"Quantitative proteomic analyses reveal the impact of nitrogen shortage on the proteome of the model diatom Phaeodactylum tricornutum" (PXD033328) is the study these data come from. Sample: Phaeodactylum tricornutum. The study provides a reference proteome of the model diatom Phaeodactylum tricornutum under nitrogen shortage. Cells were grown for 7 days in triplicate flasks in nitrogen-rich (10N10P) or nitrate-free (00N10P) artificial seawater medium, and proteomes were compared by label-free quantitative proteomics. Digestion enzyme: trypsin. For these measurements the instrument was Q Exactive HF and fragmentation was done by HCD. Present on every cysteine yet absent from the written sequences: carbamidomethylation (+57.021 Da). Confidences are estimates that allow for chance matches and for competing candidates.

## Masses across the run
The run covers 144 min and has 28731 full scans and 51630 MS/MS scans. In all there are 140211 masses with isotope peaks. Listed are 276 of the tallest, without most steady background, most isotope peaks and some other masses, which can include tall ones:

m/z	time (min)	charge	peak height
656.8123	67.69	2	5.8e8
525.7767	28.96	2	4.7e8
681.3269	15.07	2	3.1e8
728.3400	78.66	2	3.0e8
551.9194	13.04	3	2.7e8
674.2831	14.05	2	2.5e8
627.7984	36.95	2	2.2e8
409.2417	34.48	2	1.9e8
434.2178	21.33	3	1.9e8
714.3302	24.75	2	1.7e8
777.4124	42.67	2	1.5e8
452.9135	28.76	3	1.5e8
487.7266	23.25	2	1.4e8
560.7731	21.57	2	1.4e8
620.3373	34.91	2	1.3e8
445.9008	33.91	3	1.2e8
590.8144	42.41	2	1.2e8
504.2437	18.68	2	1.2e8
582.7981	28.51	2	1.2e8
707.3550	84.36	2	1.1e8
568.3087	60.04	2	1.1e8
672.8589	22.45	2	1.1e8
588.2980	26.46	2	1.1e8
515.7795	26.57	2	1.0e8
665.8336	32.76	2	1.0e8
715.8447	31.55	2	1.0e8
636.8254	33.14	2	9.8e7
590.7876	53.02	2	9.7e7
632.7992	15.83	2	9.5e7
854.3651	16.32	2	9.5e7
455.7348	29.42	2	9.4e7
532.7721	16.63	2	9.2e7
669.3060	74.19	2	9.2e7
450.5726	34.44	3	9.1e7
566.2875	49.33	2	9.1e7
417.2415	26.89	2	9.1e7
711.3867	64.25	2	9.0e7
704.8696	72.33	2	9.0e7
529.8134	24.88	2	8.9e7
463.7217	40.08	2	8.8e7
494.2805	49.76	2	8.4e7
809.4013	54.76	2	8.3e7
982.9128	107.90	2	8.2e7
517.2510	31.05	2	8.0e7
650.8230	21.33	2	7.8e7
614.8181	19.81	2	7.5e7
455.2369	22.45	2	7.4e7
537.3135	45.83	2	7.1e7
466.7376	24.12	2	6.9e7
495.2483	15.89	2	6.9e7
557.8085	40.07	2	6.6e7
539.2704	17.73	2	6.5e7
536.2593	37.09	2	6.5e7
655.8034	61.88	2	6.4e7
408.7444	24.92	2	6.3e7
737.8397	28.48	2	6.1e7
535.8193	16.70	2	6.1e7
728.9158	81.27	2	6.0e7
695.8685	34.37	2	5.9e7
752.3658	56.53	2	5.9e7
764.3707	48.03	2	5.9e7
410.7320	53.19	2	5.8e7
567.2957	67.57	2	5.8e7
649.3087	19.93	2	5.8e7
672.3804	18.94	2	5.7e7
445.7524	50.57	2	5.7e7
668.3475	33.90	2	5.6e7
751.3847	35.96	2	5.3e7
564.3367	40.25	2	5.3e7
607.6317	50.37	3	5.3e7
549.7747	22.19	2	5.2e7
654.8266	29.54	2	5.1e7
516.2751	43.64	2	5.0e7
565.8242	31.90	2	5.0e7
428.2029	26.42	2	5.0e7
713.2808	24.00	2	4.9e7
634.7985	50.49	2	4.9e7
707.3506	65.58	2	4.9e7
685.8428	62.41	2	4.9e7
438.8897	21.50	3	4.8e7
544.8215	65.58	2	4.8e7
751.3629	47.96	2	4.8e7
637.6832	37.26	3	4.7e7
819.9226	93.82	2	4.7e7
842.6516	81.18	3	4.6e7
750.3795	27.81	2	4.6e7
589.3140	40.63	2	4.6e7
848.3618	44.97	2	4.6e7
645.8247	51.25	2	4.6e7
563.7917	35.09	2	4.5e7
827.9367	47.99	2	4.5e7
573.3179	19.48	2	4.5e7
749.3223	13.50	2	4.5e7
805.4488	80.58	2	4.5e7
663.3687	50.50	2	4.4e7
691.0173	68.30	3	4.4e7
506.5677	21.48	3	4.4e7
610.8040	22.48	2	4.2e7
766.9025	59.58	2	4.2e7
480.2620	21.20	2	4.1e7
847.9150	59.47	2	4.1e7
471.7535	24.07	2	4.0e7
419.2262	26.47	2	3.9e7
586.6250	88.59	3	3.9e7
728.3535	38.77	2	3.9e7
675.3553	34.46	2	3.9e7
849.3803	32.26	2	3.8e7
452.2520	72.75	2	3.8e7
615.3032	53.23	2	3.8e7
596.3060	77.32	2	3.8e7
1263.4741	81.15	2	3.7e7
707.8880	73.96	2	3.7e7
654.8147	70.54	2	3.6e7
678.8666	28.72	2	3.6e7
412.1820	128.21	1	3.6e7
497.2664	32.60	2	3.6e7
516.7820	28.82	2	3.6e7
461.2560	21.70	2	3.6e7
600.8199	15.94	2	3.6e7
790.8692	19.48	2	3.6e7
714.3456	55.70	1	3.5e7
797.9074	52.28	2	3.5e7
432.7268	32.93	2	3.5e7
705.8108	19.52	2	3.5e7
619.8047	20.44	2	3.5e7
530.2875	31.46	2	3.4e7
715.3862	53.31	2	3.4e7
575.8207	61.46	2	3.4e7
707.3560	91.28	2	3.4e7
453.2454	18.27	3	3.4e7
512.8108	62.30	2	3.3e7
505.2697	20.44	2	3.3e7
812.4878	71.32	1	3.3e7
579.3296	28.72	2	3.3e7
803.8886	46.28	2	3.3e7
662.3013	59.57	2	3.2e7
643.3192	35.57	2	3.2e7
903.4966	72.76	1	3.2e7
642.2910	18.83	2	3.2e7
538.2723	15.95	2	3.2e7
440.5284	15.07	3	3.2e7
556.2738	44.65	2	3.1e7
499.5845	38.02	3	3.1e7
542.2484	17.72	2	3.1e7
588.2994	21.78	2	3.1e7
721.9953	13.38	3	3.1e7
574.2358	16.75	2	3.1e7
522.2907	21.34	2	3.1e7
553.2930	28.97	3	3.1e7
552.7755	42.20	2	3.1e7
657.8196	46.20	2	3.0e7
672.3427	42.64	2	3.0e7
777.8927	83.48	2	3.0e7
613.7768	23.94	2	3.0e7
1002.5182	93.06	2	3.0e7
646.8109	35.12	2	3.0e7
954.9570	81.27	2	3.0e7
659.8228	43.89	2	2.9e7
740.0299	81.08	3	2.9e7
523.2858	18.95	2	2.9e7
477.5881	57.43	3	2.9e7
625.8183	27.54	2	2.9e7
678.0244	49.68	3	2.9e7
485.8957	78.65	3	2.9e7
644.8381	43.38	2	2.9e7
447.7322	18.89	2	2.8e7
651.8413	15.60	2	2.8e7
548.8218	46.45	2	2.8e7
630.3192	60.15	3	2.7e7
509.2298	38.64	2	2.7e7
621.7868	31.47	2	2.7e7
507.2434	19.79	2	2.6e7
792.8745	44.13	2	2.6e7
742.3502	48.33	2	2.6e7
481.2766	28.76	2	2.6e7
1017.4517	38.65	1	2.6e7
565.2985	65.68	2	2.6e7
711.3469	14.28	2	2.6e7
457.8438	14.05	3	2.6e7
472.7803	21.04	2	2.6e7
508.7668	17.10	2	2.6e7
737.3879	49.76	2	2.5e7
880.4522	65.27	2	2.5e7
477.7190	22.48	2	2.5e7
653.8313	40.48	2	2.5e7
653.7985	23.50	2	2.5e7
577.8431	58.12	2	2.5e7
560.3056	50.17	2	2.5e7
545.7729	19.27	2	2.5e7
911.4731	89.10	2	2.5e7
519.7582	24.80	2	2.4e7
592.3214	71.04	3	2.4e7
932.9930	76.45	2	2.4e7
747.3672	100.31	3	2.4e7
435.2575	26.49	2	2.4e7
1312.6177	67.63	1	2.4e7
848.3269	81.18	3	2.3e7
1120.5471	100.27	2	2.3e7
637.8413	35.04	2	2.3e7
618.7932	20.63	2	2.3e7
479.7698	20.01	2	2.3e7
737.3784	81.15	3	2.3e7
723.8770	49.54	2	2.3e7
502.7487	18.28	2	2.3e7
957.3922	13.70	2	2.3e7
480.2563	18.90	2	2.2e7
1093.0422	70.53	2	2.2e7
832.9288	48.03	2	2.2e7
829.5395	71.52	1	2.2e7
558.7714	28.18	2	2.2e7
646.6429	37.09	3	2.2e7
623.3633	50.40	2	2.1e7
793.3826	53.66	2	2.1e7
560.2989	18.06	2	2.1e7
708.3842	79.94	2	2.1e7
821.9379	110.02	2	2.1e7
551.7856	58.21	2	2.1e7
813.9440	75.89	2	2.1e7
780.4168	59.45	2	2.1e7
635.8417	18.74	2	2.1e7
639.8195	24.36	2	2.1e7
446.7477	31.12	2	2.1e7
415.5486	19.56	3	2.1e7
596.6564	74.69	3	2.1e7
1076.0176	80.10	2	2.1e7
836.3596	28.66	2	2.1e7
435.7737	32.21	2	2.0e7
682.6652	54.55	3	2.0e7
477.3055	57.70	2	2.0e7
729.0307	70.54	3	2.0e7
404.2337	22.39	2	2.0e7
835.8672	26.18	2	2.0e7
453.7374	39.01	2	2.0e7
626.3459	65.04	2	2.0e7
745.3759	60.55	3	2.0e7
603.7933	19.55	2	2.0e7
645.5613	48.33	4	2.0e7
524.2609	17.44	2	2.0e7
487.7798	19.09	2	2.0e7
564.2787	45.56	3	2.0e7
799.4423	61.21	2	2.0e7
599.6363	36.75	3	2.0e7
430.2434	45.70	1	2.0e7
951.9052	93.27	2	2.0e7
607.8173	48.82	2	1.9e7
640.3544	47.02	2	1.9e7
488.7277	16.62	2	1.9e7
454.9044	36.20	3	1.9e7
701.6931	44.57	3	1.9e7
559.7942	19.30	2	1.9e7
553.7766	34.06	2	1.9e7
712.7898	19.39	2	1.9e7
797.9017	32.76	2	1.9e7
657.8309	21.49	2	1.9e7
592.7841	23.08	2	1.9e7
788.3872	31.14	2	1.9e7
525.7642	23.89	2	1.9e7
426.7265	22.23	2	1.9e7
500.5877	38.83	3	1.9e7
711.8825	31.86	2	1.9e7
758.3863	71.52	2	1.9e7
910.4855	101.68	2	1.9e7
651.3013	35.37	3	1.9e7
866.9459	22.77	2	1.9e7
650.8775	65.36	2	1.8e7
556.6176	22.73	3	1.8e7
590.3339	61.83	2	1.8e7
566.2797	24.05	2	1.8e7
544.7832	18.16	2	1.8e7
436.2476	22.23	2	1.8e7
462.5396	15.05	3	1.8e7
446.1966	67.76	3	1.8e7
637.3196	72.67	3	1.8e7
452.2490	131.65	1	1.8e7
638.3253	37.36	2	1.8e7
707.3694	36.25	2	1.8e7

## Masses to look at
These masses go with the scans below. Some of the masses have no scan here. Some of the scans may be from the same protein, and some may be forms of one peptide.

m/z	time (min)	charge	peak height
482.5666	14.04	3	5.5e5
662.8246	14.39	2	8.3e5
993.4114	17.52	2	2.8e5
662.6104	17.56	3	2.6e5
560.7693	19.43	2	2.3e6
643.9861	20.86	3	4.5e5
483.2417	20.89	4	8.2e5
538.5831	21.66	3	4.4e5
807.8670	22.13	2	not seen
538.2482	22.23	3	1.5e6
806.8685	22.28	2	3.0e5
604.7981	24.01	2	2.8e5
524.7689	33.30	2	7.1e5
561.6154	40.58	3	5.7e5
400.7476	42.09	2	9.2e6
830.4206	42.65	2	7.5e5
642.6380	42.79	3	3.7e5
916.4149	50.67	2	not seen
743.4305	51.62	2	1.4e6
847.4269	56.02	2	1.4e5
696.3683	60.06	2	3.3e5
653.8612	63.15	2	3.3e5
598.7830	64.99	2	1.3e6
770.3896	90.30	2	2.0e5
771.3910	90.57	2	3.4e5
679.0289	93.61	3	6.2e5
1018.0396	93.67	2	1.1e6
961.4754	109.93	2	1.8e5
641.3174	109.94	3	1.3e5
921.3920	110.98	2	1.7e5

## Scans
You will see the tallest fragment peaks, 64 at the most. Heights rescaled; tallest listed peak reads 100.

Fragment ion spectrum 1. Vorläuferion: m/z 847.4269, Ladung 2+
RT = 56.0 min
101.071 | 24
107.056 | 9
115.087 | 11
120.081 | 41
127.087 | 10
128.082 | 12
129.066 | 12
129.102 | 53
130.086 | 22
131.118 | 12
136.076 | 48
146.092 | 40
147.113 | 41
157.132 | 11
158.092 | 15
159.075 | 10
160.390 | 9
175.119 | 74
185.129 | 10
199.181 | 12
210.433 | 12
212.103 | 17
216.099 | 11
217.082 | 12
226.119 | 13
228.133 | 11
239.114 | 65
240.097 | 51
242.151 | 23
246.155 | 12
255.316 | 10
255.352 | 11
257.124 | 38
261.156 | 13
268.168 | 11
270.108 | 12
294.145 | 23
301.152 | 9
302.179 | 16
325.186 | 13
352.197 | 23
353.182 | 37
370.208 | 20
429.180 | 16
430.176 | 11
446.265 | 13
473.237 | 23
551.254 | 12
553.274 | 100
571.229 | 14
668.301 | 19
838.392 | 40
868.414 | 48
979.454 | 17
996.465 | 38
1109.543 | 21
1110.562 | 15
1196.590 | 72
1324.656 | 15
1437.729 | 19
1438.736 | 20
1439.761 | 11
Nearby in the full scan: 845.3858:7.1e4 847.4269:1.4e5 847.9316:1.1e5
Top candidate: QQLQSLQSIDSGSFR
Reliability: 0.99
Runners-up: none
From: DUF6824 domain-containing protein (PHATRDRAFT_50479, B7GE84)
Labelled peaks: 175.12 = y1, 553.27 = y5, 668.30 = y6, 868.41 = y8, 996.47 = y9, 1196.59 = y11, 1324.66 = y12, 1437.73 = y13, 257.12 = b2, 370.21 = b3, 158.09 = y1-NH3, 979.45 = y9-NH3, 239.11 = b2-H2O, 240.10 = b2-NH3, 352.20 = b3-H2O, 353.18 = b3-NH3, 101.07 = a1, 216.10 = int(QS), 242.15 = int(QL), 120.08 = F immonium, 1438.74 = y13+i

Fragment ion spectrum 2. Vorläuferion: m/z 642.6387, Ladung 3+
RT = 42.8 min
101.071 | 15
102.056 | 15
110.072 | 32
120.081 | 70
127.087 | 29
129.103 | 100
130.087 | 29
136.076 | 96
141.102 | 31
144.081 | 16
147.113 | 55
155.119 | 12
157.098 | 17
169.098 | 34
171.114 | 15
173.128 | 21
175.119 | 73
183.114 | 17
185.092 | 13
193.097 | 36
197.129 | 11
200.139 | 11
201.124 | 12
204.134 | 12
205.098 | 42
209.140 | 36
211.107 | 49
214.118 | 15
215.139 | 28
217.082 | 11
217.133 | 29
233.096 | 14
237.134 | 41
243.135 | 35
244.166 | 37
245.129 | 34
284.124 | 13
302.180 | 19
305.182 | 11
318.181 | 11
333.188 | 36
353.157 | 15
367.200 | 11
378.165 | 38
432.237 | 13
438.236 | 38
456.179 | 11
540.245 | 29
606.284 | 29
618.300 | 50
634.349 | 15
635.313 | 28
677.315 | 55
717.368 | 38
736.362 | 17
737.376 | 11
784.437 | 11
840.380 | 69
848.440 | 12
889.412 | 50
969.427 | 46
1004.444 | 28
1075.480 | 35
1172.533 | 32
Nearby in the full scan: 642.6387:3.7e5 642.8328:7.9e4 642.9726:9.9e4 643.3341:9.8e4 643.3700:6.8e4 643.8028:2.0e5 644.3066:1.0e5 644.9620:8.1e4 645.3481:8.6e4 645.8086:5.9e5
Top candidate: HVSESITPADGDVWQER
Reliability: 0.99
Runners-up: none
From: Uncharacterized protein (PTTT1_LOCUS684, A0A8J9SU20)
Labelled peaks: 175.12 = y1, 618.30 = y4, 717.37 = y5, 889.41 = y7, 1004.44 = y8, 1075.48 = y9, 1172.53 = y10, 237.13 = b2, 540.25 = b5, 635.31 = b6-H2O, 736.36 = b7-H2O, 209.14 = a2, 284.12 = int(PAD), 101.07 = Q immonium, 102.06 = E immonium, 110.07 = H immonium

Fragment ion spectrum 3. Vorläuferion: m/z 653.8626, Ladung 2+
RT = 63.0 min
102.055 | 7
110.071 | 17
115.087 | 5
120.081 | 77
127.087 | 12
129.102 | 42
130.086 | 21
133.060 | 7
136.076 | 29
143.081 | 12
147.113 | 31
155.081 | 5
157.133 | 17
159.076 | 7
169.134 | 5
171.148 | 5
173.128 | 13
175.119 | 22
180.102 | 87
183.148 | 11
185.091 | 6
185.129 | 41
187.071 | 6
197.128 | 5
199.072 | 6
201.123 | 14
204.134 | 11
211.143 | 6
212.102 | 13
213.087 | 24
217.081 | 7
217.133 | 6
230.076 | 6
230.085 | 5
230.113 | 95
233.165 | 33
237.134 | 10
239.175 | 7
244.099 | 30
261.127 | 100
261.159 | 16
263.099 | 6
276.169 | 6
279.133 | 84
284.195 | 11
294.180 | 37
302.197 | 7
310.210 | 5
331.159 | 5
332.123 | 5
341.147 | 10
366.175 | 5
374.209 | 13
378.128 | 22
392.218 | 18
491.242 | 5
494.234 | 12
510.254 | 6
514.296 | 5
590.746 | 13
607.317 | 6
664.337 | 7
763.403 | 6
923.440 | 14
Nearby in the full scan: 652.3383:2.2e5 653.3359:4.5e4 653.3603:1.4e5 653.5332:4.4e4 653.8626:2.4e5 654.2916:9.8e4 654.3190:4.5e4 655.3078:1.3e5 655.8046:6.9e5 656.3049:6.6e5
Top candidate: IAVVFADVSAADK via the M+1 peak
Reliability: 0.55
Runners-up: none
From: DUF1995 domain-containing protein (PTTT1_LOCUS54651, A0A8J9SH41), if the peptide is right
Labelled peaks: 147.11 = y1, 491.24 = y5, 923.44 = y9, 185.13 = b2, 284.20 = b3, 129.10 = y1-H2O, 130.09 = y1-NH3, 157.13 = a2, 120.08 = F immonium

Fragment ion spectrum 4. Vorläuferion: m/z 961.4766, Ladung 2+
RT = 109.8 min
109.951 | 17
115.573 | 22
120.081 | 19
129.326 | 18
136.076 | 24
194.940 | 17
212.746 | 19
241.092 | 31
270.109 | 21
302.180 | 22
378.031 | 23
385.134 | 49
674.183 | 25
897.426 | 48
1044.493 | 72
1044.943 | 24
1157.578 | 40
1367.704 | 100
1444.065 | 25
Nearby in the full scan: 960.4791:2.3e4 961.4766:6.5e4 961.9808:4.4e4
Top candidate: GIGPDDPIIFGNEFFQR
Reliability: 0.90
Runners-up: none
From: HSF-type DNA-binding domain-containing protein (PHATRDRAFT_38294, B7G5H1)
Labelled peaks: 897.43 = y7, 1044.49 = y8, 1157.58 = y9, 1367.70 = y11, 270.11 = int(GPD), 385.13 = int(GPDD), 120.08 = F immonium

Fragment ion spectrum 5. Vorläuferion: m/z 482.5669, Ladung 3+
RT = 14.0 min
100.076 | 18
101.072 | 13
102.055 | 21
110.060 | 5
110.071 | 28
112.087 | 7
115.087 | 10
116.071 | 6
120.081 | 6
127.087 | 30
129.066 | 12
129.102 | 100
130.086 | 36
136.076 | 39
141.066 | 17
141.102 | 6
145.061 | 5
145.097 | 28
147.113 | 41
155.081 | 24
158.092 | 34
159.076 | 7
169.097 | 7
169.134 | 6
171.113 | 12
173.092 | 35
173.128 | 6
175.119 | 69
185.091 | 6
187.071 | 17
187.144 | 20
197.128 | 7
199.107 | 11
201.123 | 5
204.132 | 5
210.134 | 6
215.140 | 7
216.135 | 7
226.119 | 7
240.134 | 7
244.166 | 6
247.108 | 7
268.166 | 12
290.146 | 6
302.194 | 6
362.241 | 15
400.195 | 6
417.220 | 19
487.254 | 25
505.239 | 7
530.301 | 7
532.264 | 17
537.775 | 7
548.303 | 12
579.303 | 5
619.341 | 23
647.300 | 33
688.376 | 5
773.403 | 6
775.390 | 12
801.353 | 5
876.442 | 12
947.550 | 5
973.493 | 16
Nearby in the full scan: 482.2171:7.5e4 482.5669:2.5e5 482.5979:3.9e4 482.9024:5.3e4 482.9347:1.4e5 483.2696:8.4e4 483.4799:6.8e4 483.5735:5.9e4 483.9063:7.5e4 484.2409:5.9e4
Top candidate: NAGETPTKDELDR
Reliability: 0.99
Runners-up: none
From: DUF1995 domain-containing protein (PTTT1_LOCUS54651, A0A8J9SH41)
Labelled peaks: 175.12 = y1, 290.15 = y2, 647.30 = y5, 775.39 = y6, 876.44 = y7, 973.49 = y8, 487.25 = y8²⁺, 537.78 = y9²⁺, 158.09 = a2, 102.06 = E immonium, 112.09 = R-NH3 immonium

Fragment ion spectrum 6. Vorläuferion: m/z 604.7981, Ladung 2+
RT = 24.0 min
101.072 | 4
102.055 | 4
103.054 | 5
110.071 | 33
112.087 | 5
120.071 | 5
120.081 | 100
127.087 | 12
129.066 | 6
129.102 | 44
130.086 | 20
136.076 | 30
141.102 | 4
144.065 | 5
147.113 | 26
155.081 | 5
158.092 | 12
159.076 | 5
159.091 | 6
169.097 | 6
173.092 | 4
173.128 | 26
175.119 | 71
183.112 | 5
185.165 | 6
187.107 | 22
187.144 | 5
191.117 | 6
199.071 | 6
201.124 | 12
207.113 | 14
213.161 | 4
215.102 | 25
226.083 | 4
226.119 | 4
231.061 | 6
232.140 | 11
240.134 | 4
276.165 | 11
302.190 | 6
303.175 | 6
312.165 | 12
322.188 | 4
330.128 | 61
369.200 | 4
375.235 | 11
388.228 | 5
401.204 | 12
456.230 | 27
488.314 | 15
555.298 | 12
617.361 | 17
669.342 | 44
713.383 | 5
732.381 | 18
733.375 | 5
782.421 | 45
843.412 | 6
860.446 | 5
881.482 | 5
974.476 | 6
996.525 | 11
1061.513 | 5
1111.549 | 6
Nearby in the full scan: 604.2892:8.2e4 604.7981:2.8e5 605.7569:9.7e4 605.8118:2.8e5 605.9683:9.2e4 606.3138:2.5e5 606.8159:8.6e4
Top candidate: FSNQDELVTR
Reliability: 0.99
Runners-up: none
From: 2-methoxy-6-polyprenyl-1,4-benzoquinol methylase, mitochondrial (PHATRDRAFT_47199, B7G2U2)
Labelled peaks: 175.12 = y1, 276.17 = y2, 375.24 = y3, 488.31 = y4, 617.36 = y5, 732.38 = y6, 860.45 = y7, 974.48 = y8, 1061.51 = y9, 158.09 = y1-NH3, 843.41 = y7-NH3, 207.11 = a2, 101.07 = Q immonium, 102.06 = E immonium, 112.09 = R-NH3 immonium, 120.08 = F immonium

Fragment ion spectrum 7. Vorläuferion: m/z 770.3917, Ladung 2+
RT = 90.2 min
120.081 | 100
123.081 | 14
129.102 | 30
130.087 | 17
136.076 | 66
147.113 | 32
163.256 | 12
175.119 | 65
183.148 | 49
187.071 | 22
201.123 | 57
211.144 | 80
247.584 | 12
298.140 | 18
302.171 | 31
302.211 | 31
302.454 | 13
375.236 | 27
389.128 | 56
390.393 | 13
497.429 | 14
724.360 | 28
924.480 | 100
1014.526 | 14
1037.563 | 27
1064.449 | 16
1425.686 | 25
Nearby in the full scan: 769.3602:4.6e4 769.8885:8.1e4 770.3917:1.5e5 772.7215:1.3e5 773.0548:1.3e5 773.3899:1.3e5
Top candidate: ISDADISIFSDLSR via the M+1 peak
Reliability: 0.99
Runners-up: none
From: DUF6824 domain-containing protein (PHATRDRAFT_50479, B7GE84)
Labelled peaks: 175.12 = y1, 375.24 = y3, 724.36 = y6, 924.48 = y8, 1037.56 = y9, 1425.69 = y13, 201.12 = b2, 298.14 = b3-H2O, 187.07 = int(DA), 389.13 = int(SDAD), 120.08 = F immonium

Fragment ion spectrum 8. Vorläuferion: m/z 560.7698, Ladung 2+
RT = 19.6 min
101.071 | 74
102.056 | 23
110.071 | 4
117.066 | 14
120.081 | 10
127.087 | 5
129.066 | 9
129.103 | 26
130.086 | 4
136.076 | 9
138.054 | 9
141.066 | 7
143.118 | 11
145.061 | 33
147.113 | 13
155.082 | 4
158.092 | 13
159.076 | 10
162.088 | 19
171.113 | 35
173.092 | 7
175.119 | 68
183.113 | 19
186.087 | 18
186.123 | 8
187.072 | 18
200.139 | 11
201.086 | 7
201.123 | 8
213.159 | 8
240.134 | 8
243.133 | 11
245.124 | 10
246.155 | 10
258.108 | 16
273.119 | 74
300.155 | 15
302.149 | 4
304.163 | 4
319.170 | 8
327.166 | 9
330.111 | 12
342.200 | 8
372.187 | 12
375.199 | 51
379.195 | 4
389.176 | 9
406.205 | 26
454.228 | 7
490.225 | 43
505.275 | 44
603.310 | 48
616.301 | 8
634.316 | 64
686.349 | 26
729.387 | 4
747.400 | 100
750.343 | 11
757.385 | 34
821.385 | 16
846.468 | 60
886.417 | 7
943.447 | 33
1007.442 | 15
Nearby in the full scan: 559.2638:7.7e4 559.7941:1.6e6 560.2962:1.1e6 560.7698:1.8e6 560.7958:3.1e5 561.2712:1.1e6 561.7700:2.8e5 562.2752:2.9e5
Top candidate: LGEAM[Oxidation]IDAER
Reliability: 0.99
Runners-up: none
From: Uncharacterized protein (PTTT1_LOCUS230, A0A8J9RYJ4)
Labelled peaks: 175.12 = y1, 304.16 = y2, 375.20 = y3, 490.23 = y4, 603.31 = y5, 750.34 = y6, 821.39 = y7, 1007.44 = y9, 171.11 = b2, 300.16 = b3, 158.09 = y1-NH3, 686.35 = y6-CH4SO, 757.39 = y7-CH4SO, 943.45 = y9-CH4SO, 454.23 = b5-CH4SO, 143.12 = a2, 258.11 = int(GEA), 102.06 = E immonium
Looks chimeric with: SGQVLEVSGSR/2 at m/z 559.79, with 145.06 = b2, 273.12 = b3, 319.17 = y3, 372.19 = b4, 406.21 = y4, 505.28 = y5, 634.32 = y6, 747.40 = y7, 846.47 = y8

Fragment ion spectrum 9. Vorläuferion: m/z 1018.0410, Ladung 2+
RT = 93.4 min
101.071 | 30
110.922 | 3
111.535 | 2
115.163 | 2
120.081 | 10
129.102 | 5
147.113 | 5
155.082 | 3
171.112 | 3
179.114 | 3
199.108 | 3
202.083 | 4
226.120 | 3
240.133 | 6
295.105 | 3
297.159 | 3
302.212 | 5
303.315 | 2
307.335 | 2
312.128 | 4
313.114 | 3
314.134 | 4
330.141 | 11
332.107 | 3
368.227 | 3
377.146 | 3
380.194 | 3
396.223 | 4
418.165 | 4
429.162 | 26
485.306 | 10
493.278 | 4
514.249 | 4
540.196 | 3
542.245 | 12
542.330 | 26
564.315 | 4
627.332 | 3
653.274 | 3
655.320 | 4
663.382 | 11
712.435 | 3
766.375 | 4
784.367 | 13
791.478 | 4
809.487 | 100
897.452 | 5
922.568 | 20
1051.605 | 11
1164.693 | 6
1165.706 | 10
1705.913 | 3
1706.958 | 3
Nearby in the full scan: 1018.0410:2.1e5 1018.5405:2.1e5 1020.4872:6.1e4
Top candidate: NSQPTDDLLEIPGIGPAAVK
Reliability: 0.99
Runners-up: none
From: Uncharacterized protein (PTTT1_LOCUS230, A0A8J9RYJ4)
Labelled peaks: 147.11 = y1, 485.31 = y5, 542.33 = y6, 712.44 = y8, 809.49 = y9, 922.57 = y10, 1051.61 = y11, 1164.69 = y12, 1705.91 = y17, 202.08 = b2, 330.14 = b3, 129.10 = y1-H2O, 312.13 = b3-H2O, 313.11 = b3-NH3, 155.08 = int(PG), 171.11 = int(GI), 199.11 = int(PT), 226.12 = int(QP), 240.13 = int(PAA), 314.13 = int(PTD), 332.11 = int(TDD), 429.16 = int(PTDD), 493.28 = int(PGIGPA), 542.25 = int(PTDDL), 101.07 = Q immonium

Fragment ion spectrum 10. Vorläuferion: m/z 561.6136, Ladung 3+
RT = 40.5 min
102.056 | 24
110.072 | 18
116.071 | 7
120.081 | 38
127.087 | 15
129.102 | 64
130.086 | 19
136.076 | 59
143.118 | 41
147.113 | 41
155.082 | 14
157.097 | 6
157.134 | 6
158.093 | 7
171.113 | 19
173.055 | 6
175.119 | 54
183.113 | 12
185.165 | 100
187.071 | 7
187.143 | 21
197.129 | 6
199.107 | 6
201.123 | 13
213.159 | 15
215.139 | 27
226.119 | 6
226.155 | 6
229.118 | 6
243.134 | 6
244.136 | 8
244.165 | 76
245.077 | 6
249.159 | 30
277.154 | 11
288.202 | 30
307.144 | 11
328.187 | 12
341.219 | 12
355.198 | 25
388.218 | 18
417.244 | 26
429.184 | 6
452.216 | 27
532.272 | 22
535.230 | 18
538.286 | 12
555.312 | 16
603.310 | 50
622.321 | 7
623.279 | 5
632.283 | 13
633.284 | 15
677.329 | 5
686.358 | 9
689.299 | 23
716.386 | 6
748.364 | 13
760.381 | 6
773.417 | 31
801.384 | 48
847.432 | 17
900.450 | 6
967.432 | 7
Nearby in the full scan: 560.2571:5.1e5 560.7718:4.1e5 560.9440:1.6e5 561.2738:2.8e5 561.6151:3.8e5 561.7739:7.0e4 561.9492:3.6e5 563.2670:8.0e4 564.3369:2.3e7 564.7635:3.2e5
Top candidate: LGEDHATSVGLADEIR
Reliability: 0.99
Runners-up: none
From: hydroxyacid-oxoacid transhydrogenase (PTTT1_LOCUS54973, A0A8J9X9K5)
Labelled peaks: 175.12 = y1, 288.20 = y2, 417.24 = y3, 532.27 = y4, 603.31 = y5, 716.39 = y6, 773.42 = y7, 171.11 = b2, 623.28 = b6, 967.43 = b10, 158.09 = y1-NH3, 748.36 = y14-NH3²⁺, 143.12 = a2, 341.22 = int(VGLA), 102.06 = E immonium, 110.07 = H immonium

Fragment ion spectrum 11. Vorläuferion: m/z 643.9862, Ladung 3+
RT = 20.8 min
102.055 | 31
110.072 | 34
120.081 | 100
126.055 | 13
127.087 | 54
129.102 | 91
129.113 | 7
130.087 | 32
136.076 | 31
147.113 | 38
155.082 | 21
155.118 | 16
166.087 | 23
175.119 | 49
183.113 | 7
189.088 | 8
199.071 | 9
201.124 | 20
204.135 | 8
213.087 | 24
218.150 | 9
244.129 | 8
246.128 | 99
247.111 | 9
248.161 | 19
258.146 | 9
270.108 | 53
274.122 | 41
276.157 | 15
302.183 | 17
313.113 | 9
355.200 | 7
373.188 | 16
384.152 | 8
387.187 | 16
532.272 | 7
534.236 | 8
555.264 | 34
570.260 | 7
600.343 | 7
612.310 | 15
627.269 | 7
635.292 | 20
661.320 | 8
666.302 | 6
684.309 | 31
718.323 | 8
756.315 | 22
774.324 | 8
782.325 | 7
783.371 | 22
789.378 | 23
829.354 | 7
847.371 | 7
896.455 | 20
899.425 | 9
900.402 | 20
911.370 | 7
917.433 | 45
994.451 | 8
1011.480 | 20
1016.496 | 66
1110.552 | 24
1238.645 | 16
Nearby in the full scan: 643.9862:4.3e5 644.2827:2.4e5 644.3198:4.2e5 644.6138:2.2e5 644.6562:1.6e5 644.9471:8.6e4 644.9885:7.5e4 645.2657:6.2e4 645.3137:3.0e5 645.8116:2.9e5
Top candidate: GPDLDGHKVDIVEHNER
Reliability: 0.99
Runners-up: none
From: Uncharacterized protein (PTTT1_LOCUS230, A0A8J9RYJ4)
Labelled peaks: 175.12 = y1, 555.26 = y4, 684.31 = y5, 783.37 = y6, 896.46 = y7, 1011.48 = y8, 1110.55 = y9, 1238.65 = y10, 155.08 = b2, 270.11 = b3, 666.30 = y5-H2O, 994.45 = y8-NH3, 127.09 = a2, 102.06 = E immonium, 110.07 = H immonium, 129.11 = R immonium

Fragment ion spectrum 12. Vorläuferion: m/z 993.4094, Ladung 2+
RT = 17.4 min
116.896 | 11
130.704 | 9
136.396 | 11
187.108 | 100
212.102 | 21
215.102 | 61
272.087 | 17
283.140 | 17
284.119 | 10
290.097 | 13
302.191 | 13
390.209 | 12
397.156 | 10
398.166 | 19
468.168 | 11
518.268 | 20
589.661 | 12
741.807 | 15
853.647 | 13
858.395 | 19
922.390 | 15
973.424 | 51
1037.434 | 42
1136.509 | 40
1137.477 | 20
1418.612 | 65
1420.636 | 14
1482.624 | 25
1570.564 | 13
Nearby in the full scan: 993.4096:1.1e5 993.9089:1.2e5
Top candidate: DVSSDPNAYDM[Oxidation]QEQTNR
Reliability: 0.90
Runners-up: none
From: DUF6824 domain-containing protein (PHATRDRAFT_50479, B7GE84)
Labelled peaks: 390.21 = y3, 518.27 = y4, 922.39 = y7, 1037.43 = y8, 1482.62 = y12, 741.81 = y12²⁺, 215.10 = b2, 284.12 = b3-H2O, 187.11 = a2, 212.10 = int(PN), 272.09 = int(SSD-H2O), 283.14 = int(PNA), 290.10 = int(SSD), 398.17 = int(DPNA)

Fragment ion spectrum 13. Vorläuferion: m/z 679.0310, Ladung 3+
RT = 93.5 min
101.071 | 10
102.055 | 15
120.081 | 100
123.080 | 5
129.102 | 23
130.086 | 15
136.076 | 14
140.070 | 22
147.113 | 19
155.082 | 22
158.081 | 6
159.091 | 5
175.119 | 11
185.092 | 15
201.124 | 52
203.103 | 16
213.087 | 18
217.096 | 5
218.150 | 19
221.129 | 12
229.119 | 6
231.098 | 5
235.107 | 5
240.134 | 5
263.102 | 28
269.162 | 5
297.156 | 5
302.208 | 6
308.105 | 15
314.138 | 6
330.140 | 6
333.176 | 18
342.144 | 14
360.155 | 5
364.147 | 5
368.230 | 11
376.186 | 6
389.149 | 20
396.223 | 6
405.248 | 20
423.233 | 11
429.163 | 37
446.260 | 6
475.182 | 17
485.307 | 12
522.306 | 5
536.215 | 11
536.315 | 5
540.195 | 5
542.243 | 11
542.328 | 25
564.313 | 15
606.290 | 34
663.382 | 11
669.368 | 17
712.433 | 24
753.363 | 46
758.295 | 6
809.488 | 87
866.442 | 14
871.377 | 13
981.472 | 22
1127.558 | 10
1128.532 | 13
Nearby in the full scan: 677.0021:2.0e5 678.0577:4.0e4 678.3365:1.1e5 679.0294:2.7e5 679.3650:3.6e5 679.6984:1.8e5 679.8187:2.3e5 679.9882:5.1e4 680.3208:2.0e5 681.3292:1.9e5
The same neutral mass as scan 9, at another charge and at about the same time. Recurring here: scan 9's b3, y1, y5, y6, y8 and y9.
Top candidate: NSQPTDDLLEIPGIGPAAVK
Reliability: 0.90
Runners-up: none
From: Uncharacterized protein (PTTT1_LOCUS230, A0A8J9RYJ4)
Labelled peaks: 147.11 = y1, 485.31 = y5, 542.33 = y6, 712.43 = y8, 809.49 = y9, 405.25 = y9²⁺, 330.14 = b3, 758.30 = b7, 871.38 = b8, 129.10 = y1-H2O, 130.09 = y1-NH3, 240.13 = int(PAA), 297.16 = int(GPAA), 429.16 = int(PTDD), 542.24 = int(PTDDL), 101.07 = Q immonium, 102.06 = E immonium
Looks chimeric with: ETFDLFCLDAK/2 at m/z 679.82, with 218.15 = y2, 231.10 = b2, 333.18 = y3, 446.26 = y4, 606.29 = y5, 753.36 = y6, 866.44 = y7, 981.47 = y8, 1128.53 = y9

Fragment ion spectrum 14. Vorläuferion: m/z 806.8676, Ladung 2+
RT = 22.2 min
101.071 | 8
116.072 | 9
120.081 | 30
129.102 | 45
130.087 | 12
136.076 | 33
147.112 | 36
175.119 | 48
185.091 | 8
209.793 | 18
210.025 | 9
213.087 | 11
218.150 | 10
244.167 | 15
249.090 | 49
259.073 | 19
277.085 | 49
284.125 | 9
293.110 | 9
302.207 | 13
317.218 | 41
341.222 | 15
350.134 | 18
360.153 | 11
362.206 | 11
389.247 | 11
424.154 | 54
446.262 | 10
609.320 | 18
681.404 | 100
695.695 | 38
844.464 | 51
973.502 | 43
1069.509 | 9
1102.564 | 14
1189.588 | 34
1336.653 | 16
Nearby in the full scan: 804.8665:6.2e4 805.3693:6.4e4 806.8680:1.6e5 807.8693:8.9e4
Top candidate: M[Oxidation]EFSEEYPSRPPK
Reliability: 0.99
Runners-up: none
From: UBC core domain-containing protein (PTTT1_LOCUS13898, A0A8J9S299)
Labelled peaks: 147.11 = y1, 244.17 = y2, 341.22 = y3, 681.40 = y6, 844.46 = y7, 973.50 = y8, 1102.56 = y9, 1189.59 = y10, 1336.65 = y11, 277.09 = b2, 424.15 = b3, 129.10 = y1-H2O, 130.09 = y1-NH3, 213.09 = b2-CH4SO, 259.07 = b2-H2O, 360.15 = b3-CH4SO, 249.09 = a2, 185.09 = int(PS), 293.11 = int(EY), 120.08 = F immonium, 136.08 = Y immonium

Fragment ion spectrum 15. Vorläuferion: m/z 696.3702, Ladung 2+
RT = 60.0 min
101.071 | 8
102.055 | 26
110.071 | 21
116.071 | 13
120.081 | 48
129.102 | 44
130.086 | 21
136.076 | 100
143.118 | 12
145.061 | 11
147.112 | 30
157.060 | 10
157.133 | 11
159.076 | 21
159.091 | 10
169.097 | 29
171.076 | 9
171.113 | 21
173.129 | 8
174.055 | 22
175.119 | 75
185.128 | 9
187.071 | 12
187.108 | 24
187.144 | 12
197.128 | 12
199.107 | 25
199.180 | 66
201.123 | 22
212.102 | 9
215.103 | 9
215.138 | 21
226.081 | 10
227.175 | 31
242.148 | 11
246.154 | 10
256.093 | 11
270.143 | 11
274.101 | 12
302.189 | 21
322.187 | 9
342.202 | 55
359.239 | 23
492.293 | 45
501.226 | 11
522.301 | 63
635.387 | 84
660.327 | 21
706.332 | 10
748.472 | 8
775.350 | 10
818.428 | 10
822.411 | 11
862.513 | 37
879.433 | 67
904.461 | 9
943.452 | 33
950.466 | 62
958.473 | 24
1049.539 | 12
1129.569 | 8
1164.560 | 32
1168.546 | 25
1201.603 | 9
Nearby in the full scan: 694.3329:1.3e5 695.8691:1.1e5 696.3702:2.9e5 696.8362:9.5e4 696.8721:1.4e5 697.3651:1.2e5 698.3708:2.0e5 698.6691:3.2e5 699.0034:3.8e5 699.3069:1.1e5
Top candidate: ILDVAGGTGDVAFR via the M+1 peak
Reliability: 0.99
Runners-up: none
From: 2-methoxy-6-polyprenyl-1,4-benzoquinol methylase, mitochondrial (PHATRDRAFT_47199, B7G2U2)
Labelled peaks: 175.12 = y1, 322.19 = y2, 492.29 = y4, 822.41 = y8, 879.43 = y9, 950.47 = y10, 1049.54 = y11, 1164.56 = y12, 227.18 = b2, 342.20 = b3, 199.18 = a2, 256.09 = int(TGD-H2O), 274.10 = int(TGD), 120.08 = F immonium

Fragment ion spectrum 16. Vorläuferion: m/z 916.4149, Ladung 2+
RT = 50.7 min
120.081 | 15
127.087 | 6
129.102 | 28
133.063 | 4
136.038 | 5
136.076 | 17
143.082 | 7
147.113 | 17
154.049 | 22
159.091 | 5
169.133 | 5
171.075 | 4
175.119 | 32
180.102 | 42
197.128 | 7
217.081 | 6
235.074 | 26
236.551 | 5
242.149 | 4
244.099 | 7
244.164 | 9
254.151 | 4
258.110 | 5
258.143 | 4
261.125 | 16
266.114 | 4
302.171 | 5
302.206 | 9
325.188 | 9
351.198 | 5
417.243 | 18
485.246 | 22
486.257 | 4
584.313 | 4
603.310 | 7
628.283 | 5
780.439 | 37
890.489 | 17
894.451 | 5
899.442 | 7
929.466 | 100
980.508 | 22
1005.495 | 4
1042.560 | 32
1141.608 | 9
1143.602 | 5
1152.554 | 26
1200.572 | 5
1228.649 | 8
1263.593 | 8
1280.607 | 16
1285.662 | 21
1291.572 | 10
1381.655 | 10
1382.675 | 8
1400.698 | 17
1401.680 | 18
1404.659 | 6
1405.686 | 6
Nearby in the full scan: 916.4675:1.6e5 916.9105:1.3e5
Top candidate: SM[Oxidation]SETQGDAEPVVYFR
Reliability: 0.99
Runners-up: none
From: Uncharacterized protein (PTTT1_LOCUS684, A0A8J9SU20)
Labelled peaks: 175.12 = y1, 485.25 = y3, 584.31 = y4, 780.44 = y6, 980.51 = y8, 1152.55 = y10, 1280.61 = y11, 1381.66 = y12, 235.07 = b2, 1263.59 = y11-NH3, 171.08 = b2-CH4SO, 120.08 = F immonium, 136.08 = Y immonium

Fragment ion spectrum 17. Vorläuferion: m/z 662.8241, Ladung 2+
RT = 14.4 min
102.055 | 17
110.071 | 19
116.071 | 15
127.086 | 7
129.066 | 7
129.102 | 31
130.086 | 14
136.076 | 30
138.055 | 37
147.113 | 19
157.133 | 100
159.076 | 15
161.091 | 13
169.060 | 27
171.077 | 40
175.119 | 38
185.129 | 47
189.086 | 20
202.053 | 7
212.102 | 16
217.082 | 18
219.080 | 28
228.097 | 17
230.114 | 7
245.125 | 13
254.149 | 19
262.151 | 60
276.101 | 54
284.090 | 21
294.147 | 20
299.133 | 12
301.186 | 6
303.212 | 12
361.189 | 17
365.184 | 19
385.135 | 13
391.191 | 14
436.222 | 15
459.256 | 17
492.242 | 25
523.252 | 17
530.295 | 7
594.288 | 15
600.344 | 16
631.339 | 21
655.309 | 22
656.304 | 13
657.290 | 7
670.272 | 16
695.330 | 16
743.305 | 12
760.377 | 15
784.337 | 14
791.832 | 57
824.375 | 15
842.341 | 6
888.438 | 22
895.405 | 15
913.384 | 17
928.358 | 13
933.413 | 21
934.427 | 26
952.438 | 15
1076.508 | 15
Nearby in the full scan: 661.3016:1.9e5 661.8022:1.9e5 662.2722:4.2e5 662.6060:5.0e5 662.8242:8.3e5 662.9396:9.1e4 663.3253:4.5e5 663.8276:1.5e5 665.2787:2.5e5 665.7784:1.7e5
Top candidate: ALSTGAETASAAM[Oxidation]K
Reliability: 0.99
Runners-up: none
From: Digalactosyldiacylglycerol synthase (PHATRDRAFT_43116, B7FQP0)
Labelled peaks: 147.11 = y1, 294.15 = y2, 365.18 = y3, 436.22 = y4, 523.25 = y5, 594.29 = y6, 695.33 = y7, 824.38 = y8, 895.41 = y9, 952.44 = y10, 185.13 = b2, 129.10 = y1-H2O, 130.09 = y1-NH3, 301.19 = y3-CH4SO, 459.26 = y5-CH4SO, 530.30 = y6-CH4SO, 631.34 = y7-CH4SO, 760.38 = y8-CH4SO, 888.44 = y10-CH4SO, 934.43 = y10-H2O, 254.15 = b3-H2O, 157.13 = a2, 212.10 = int(TGA-H2O), 230.11 = int(TGA), 102.06 = E immonium

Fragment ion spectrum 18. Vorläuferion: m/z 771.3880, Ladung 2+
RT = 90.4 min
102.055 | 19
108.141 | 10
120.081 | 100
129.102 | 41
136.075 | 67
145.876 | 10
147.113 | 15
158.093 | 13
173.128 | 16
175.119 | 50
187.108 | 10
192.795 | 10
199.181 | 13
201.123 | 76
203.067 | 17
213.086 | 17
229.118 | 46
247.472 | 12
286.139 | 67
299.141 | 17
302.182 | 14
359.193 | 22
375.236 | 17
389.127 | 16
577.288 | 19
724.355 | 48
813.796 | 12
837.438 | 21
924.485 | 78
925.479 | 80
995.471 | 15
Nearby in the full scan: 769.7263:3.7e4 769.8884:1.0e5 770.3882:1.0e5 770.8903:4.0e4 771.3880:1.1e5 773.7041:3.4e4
Top candidate: ISDADISIFSDLSR via the M+3 peak
Reliability: 0.95
Runners-up: none
From: DUF6824 domain-containing protein (PHATRDRAFT_50479, B7GE84)
Labelled peaks: 175.12 = y1, 375.24 = y3, 577.29 = y5, 724.36 = y6, 837.44 = y7, 924.49 = y8, 201.12 = b2, 158.09 = y1-NH3, 173.13 = a2, 203.07 = int(SD), 229.12 = int(DI), 389.13 = int(SDAD), 120.08 = F immonium

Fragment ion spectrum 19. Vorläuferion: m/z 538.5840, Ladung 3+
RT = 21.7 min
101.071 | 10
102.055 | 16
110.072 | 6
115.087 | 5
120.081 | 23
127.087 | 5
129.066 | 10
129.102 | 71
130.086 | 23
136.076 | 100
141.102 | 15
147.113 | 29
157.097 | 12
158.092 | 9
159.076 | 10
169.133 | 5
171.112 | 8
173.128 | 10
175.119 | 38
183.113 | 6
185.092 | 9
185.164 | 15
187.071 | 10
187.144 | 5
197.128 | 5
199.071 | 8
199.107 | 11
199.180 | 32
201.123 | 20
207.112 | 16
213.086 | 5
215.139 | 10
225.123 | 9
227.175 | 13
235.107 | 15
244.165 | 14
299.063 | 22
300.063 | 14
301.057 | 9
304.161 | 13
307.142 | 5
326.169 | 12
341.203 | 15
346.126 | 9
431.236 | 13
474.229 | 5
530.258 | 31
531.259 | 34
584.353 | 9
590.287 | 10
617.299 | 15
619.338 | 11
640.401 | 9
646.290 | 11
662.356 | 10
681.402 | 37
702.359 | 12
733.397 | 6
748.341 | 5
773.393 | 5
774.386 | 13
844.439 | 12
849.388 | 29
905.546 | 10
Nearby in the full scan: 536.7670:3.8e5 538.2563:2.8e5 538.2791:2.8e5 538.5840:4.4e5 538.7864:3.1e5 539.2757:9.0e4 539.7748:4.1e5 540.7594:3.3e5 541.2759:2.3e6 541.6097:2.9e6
Top candidate: M[Oxidation]EFSEEYPSRPPK via the M+1 peak
Reliability: 0.65
Runners-up: none
From: UBC core domain-containing protein (PTTT1_LOCUS13898, A0A8J9S299), if the peptide is right
Labelled peaks: 147.11 = y1, 244.17 = y2, 171.11 = y3²⁺, 584.35 = y5, 681.40 = y6, 341.20 = y6²⁺, 129.10 = y1-H2O, 130.09 = y1-NH3, 213.09 = b2-CH4SO, 346.13 = int(SEE), 102.06 = E immonium, 120.08 = F immonium, 136.08 = Y immonium

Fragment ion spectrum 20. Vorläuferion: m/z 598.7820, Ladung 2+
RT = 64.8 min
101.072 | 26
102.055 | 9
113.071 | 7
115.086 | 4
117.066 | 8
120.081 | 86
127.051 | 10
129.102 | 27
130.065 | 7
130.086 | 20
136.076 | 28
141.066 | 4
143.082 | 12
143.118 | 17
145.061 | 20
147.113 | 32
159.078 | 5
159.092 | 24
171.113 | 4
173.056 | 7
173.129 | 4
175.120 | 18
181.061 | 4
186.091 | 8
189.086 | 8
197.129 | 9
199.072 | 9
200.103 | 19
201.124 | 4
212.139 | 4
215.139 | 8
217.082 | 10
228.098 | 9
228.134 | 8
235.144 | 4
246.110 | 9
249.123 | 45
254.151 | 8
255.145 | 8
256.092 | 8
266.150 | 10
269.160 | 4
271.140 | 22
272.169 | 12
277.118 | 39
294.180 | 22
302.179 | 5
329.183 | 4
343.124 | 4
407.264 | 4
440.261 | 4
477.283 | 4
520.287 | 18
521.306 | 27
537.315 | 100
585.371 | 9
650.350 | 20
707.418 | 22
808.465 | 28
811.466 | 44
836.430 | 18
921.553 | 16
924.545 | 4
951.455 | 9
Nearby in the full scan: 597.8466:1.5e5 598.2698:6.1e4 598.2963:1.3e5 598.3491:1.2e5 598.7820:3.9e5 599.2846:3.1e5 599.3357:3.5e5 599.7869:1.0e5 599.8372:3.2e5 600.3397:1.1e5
Top candidate: SGTDWEGGLFK
Reliability: 0.99
Runners-up: none
From: UBC core domain-containing protein (PTTT1_LOCUS13898, A0A8J9S299)
Labelled peaks: 147.11 = y1, 294.18 = y2, 407.26 = y3, 521.31 = y5, 650.35 = y6, 836.43 = y7, 951.46 = y8, 145.06 = b2, 246.11 = b3, 129.10 = y1-H2O, 130.09 = y1-NH3, 127.05 = b2-H2O, 228.10 = b3-H2O, 343.12 = b4-H2O, 117.07 = a2, 228.13 = int(GGL), 102.06 = E immonium, 120.08 = F immonium, 159.09 = W immonium

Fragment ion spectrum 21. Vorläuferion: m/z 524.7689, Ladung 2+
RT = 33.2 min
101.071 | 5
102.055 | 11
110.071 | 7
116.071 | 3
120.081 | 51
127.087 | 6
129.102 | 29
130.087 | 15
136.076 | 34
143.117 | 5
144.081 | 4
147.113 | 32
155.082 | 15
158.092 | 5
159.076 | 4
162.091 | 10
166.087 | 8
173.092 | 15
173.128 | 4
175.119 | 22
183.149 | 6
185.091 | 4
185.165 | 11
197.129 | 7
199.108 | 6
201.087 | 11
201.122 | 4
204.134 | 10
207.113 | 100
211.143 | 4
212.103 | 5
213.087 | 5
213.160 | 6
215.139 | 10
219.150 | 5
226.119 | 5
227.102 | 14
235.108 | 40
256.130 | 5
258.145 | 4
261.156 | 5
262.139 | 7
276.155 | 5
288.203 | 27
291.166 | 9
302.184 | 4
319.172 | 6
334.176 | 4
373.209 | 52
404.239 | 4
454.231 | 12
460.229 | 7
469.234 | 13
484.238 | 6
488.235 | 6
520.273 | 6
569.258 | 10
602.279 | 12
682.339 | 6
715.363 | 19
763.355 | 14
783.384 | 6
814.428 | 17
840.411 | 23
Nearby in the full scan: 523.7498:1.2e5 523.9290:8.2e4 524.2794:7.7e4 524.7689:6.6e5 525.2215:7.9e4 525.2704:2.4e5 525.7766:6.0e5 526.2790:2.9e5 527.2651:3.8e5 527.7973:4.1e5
Top candidate: SFVINDPEK
Reliability: 0.99
Runners-up: none
From: HSF-type DNA-binding domain-containing protein (PHATRDRAFT_38294, B7G5H1)
Labelled peaks: 147.11 = y1, 276.16 = y2, 373.21 = y3, 488.24 = y4, 602.28 = y5, 715.36 = y6, 814.43 = y7, 235.11 = b2, 334.18 = b3, 129.10 = y1-H2O, 130.09 = y1-NH3, 258.15 = y2-H2O, 207.11 = a2, 185.09 = int(DP-CO), 185.17 = int(VI-CO), 199.11 = int(PE-CO), 213.09 = int(DP), 213.16 = int(VI), 227.10 = int(PE), 102.06 = E immonium, 120.08 = F immonium

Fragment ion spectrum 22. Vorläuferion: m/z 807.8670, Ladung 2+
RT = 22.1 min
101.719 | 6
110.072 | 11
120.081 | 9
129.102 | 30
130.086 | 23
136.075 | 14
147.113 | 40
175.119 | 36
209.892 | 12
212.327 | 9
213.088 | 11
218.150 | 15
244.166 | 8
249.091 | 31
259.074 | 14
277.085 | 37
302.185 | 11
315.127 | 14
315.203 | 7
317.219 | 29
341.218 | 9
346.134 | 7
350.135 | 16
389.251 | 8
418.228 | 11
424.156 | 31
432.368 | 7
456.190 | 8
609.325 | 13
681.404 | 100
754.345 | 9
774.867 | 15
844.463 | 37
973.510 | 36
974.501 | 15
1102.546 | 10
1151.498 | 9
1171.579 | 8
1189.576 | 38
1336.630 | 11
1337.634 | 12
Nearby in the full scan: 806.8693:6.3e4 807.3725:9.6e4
Top candidate: M[Oxidation]EFSEEYPSRPPK via the M+2 peak
Reliability: 0.99
Runners-up: none
From: UBC core domain-containing protein (PTTT1_LOCUS13898, A0A8J9S299)
Labelled peaks: 147.11 = y1, 244.17 = y2, 341.22 = y3, 681.40 = y6, 844.46 = y7, 973.51 = y8, 1102.55 = y9, 1189.58 = y10, 277.09 = b2, 424.16 = b3, 129.10 = y1-H2O, 130.09 = y1-NH3, 1171.58 = y10-H2O, 213.09 = b2-CH4SO, 259.07 = b2-H2O, 249.09 = a2, 774.87 = parent-CH4SO²⁺, 120.08 = F immonium, 136.08 = Y immonium

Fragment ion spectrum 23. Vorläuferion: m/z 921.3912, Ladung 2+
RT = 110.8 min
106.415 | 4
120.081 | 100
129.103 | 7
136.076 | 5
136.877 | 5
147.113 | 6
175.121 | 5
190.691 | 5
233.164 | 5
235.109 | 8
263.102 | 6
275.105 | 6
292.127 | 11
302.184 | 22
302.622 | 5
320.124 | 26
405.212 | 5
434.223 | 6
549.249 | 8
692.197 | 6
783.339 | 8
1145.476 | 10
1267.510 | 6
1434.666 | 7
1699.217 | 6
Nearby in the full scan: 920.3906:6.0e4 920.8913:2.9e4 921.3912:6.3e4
Top candidate: unknown

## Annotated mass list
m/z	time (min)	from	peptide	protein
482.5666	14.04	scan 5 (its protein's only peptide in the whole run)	NAGETPTKDELDR	DUF1995 domain-containing protein (A0A8J9SH41) (rests on one peptide)
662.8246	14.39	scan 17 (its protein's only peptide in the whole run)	ALSTGAETASAAM[Oxidation]K	Digalactosyldiacylglycerol synthase (B7FQP0) (rests on one peptide)
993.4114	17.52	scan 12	DVSSDPNAYDM[Oxidation]QEQTNR	DUF6824 domain-containing protein (B7GE84)
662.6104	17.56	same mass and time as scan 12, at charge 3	DVSSDPNAYDM[Oxidation]QEQTNR	DUF6824 domain-containing protein (B7GE84)
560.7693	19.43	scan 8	LGEAM[Oxidation]IDAER	Uncharacterized protein (A0A8J9RYJ4)
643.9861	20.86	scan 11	GPDLDGHKVDIVEHNER	Uncharacterized protein (A0A8J9RYJ4)
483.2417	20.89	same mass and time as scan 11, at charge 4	GPDLDGHKVDIVEHNER	Uncharacterized protein (A0A8J9RYJ4)
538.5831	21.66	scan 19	M[Oxidation]EFSEEYPSRPPK via the M+1 peak (uncertain)	UBC core domain-containing protein (A0A8J9S299), if the peptide is right
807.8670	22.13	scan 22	M[Oxidation]EFSEEYPSRPPK via the M+2 peak	UBC core domain-containing protein (A0A8J9S299)
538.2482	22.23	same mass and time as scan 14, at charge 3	M[Oxidation]EFSEEYPSRPPK	UBC core domain-containing protein (A0A8J9S299)
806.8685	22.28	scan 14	M[Oxidation]EFSEEYPSRPPK	UBC core domain-containing protein (A0A8J9S299)
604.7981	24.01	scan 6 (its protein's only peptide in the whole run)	FSNQDELVTR	2-methoxy-6-polyprenyl-1,4-benzoquinol methylase, mitochondrial (B7G2U2) (rests on one peptide)
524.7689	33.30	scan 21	SFVINDPEK	HSF-type DNA-binding domain-containing protein (B7G5H1)
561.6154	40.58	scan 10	LGEDHATSVGLADEIR	hydroxyacid-oxoacid transhydrogenase (A0A8J9X9K5)
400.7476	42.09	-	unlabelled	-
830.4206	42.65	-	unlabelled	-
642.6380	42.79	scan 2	HVSESITPADGDVWQER	Uncharacterized protein (A0A8J9SU20)
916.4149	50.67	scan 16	SM[Oxidation]SETQGDAEPVVYFR	Uncharacterized protein (A0A8J9SU20)
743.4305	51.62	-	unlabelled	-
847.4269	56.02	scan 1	QQLQSLQSIDSGSFR	DUF6824 domain-containing protein (B7GE84)
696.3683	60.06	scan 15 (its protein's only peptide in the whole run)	ILDVAGGTGDVAFR via the M+1 peak	2-methoxy-6-polyprenyl-1,4-benzoquinol methylase, mitochondrial (B7G2U2) (rests on one peptide)
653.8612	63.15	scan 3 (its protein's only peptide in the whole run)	IAVVFADVSAADK via the M+1 peak (uncertain)	DUF1995 domain-containing protein (A0A8J9SH41), if the peptide is right (rests on one peptide)
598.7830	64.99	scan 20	SGTDWEGGLFK	UBC core domain-containing protein (A0A8J9S299)
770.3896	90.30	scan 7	ISDADISIFSDLSR via the M+1 peak	DUF6824 domain-containing protein (B7GE84)
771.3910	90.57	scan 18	ISDADISIFSDLSR via the M+3 peak	DUF6824 domain-containing protein (B7GE84)
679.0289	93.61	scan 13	NSQPTDDLLEIPGIGPAAVK	Uncharacterized protein (A0A8J9RYJ4)
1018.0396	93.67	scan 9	NSQPTDDLLEIPGIGPAAVK	Uncharacterized protein (A0A8J9RYJ4)
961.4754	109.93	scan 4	GIGPDDPIIFGNEFFQR	HSF-type DNA-binding domain-containing protein (B7G5H1)
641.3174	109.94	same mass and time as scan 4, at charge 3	GIGPDDPIIFGNEFFQR	HSF-type DNA-binding domain-containing protein (B7G5H1)
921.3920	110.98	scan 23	unlabelled	-

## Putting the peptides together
- Scans 1, 7, 12 and 18: 3 peptides of DUF6824 domain-containing protein (PHATRDRAFT_50479, B7GE84). These scans cover residues 267-283, 358-372 and 621-634 of its 698 residues.
- Scans 2 and 16: 2 peptides of Uncharacterized protein (PTTT1_LOCUS684, A0A8J9SU20). These scans cover residues 17-33 and 145-160 of its 298 residues.
- Scans 4 and 21: 2 peptides of HSF-type DNA-binding domain-containing protein (PHATRDRAFT_38294, B7G5H1). These scans cover residues 168-176 and 209-225 of its 384 residues.
- Scans 6 and 15: 2 peptides of 2-methoxy-6-polyprenyl-1,4-benzoquinol methylase, mitochondrial (PHATRDRAFT_47199, B7G2U2). These scans cover residues 122-135 and 286-295 of its 323 residues.
- Scans 8, 9, 11 and 13: 3 peptides of Uncharacterized protein (PTTT1_LOCUS230, A0A8J9RYJ4). These scans cover residues 6-25, 27-36 and 52-68 of its 87 residues.
- Scans 14, 20 and 22: 2 peptides of UBC core domain-containing protein (PTTT1_LOCUS13898, A0A8J9S299). These scans cover residues 50-60 and 63-75 of its 75 residues. Scan 19 may belong here too.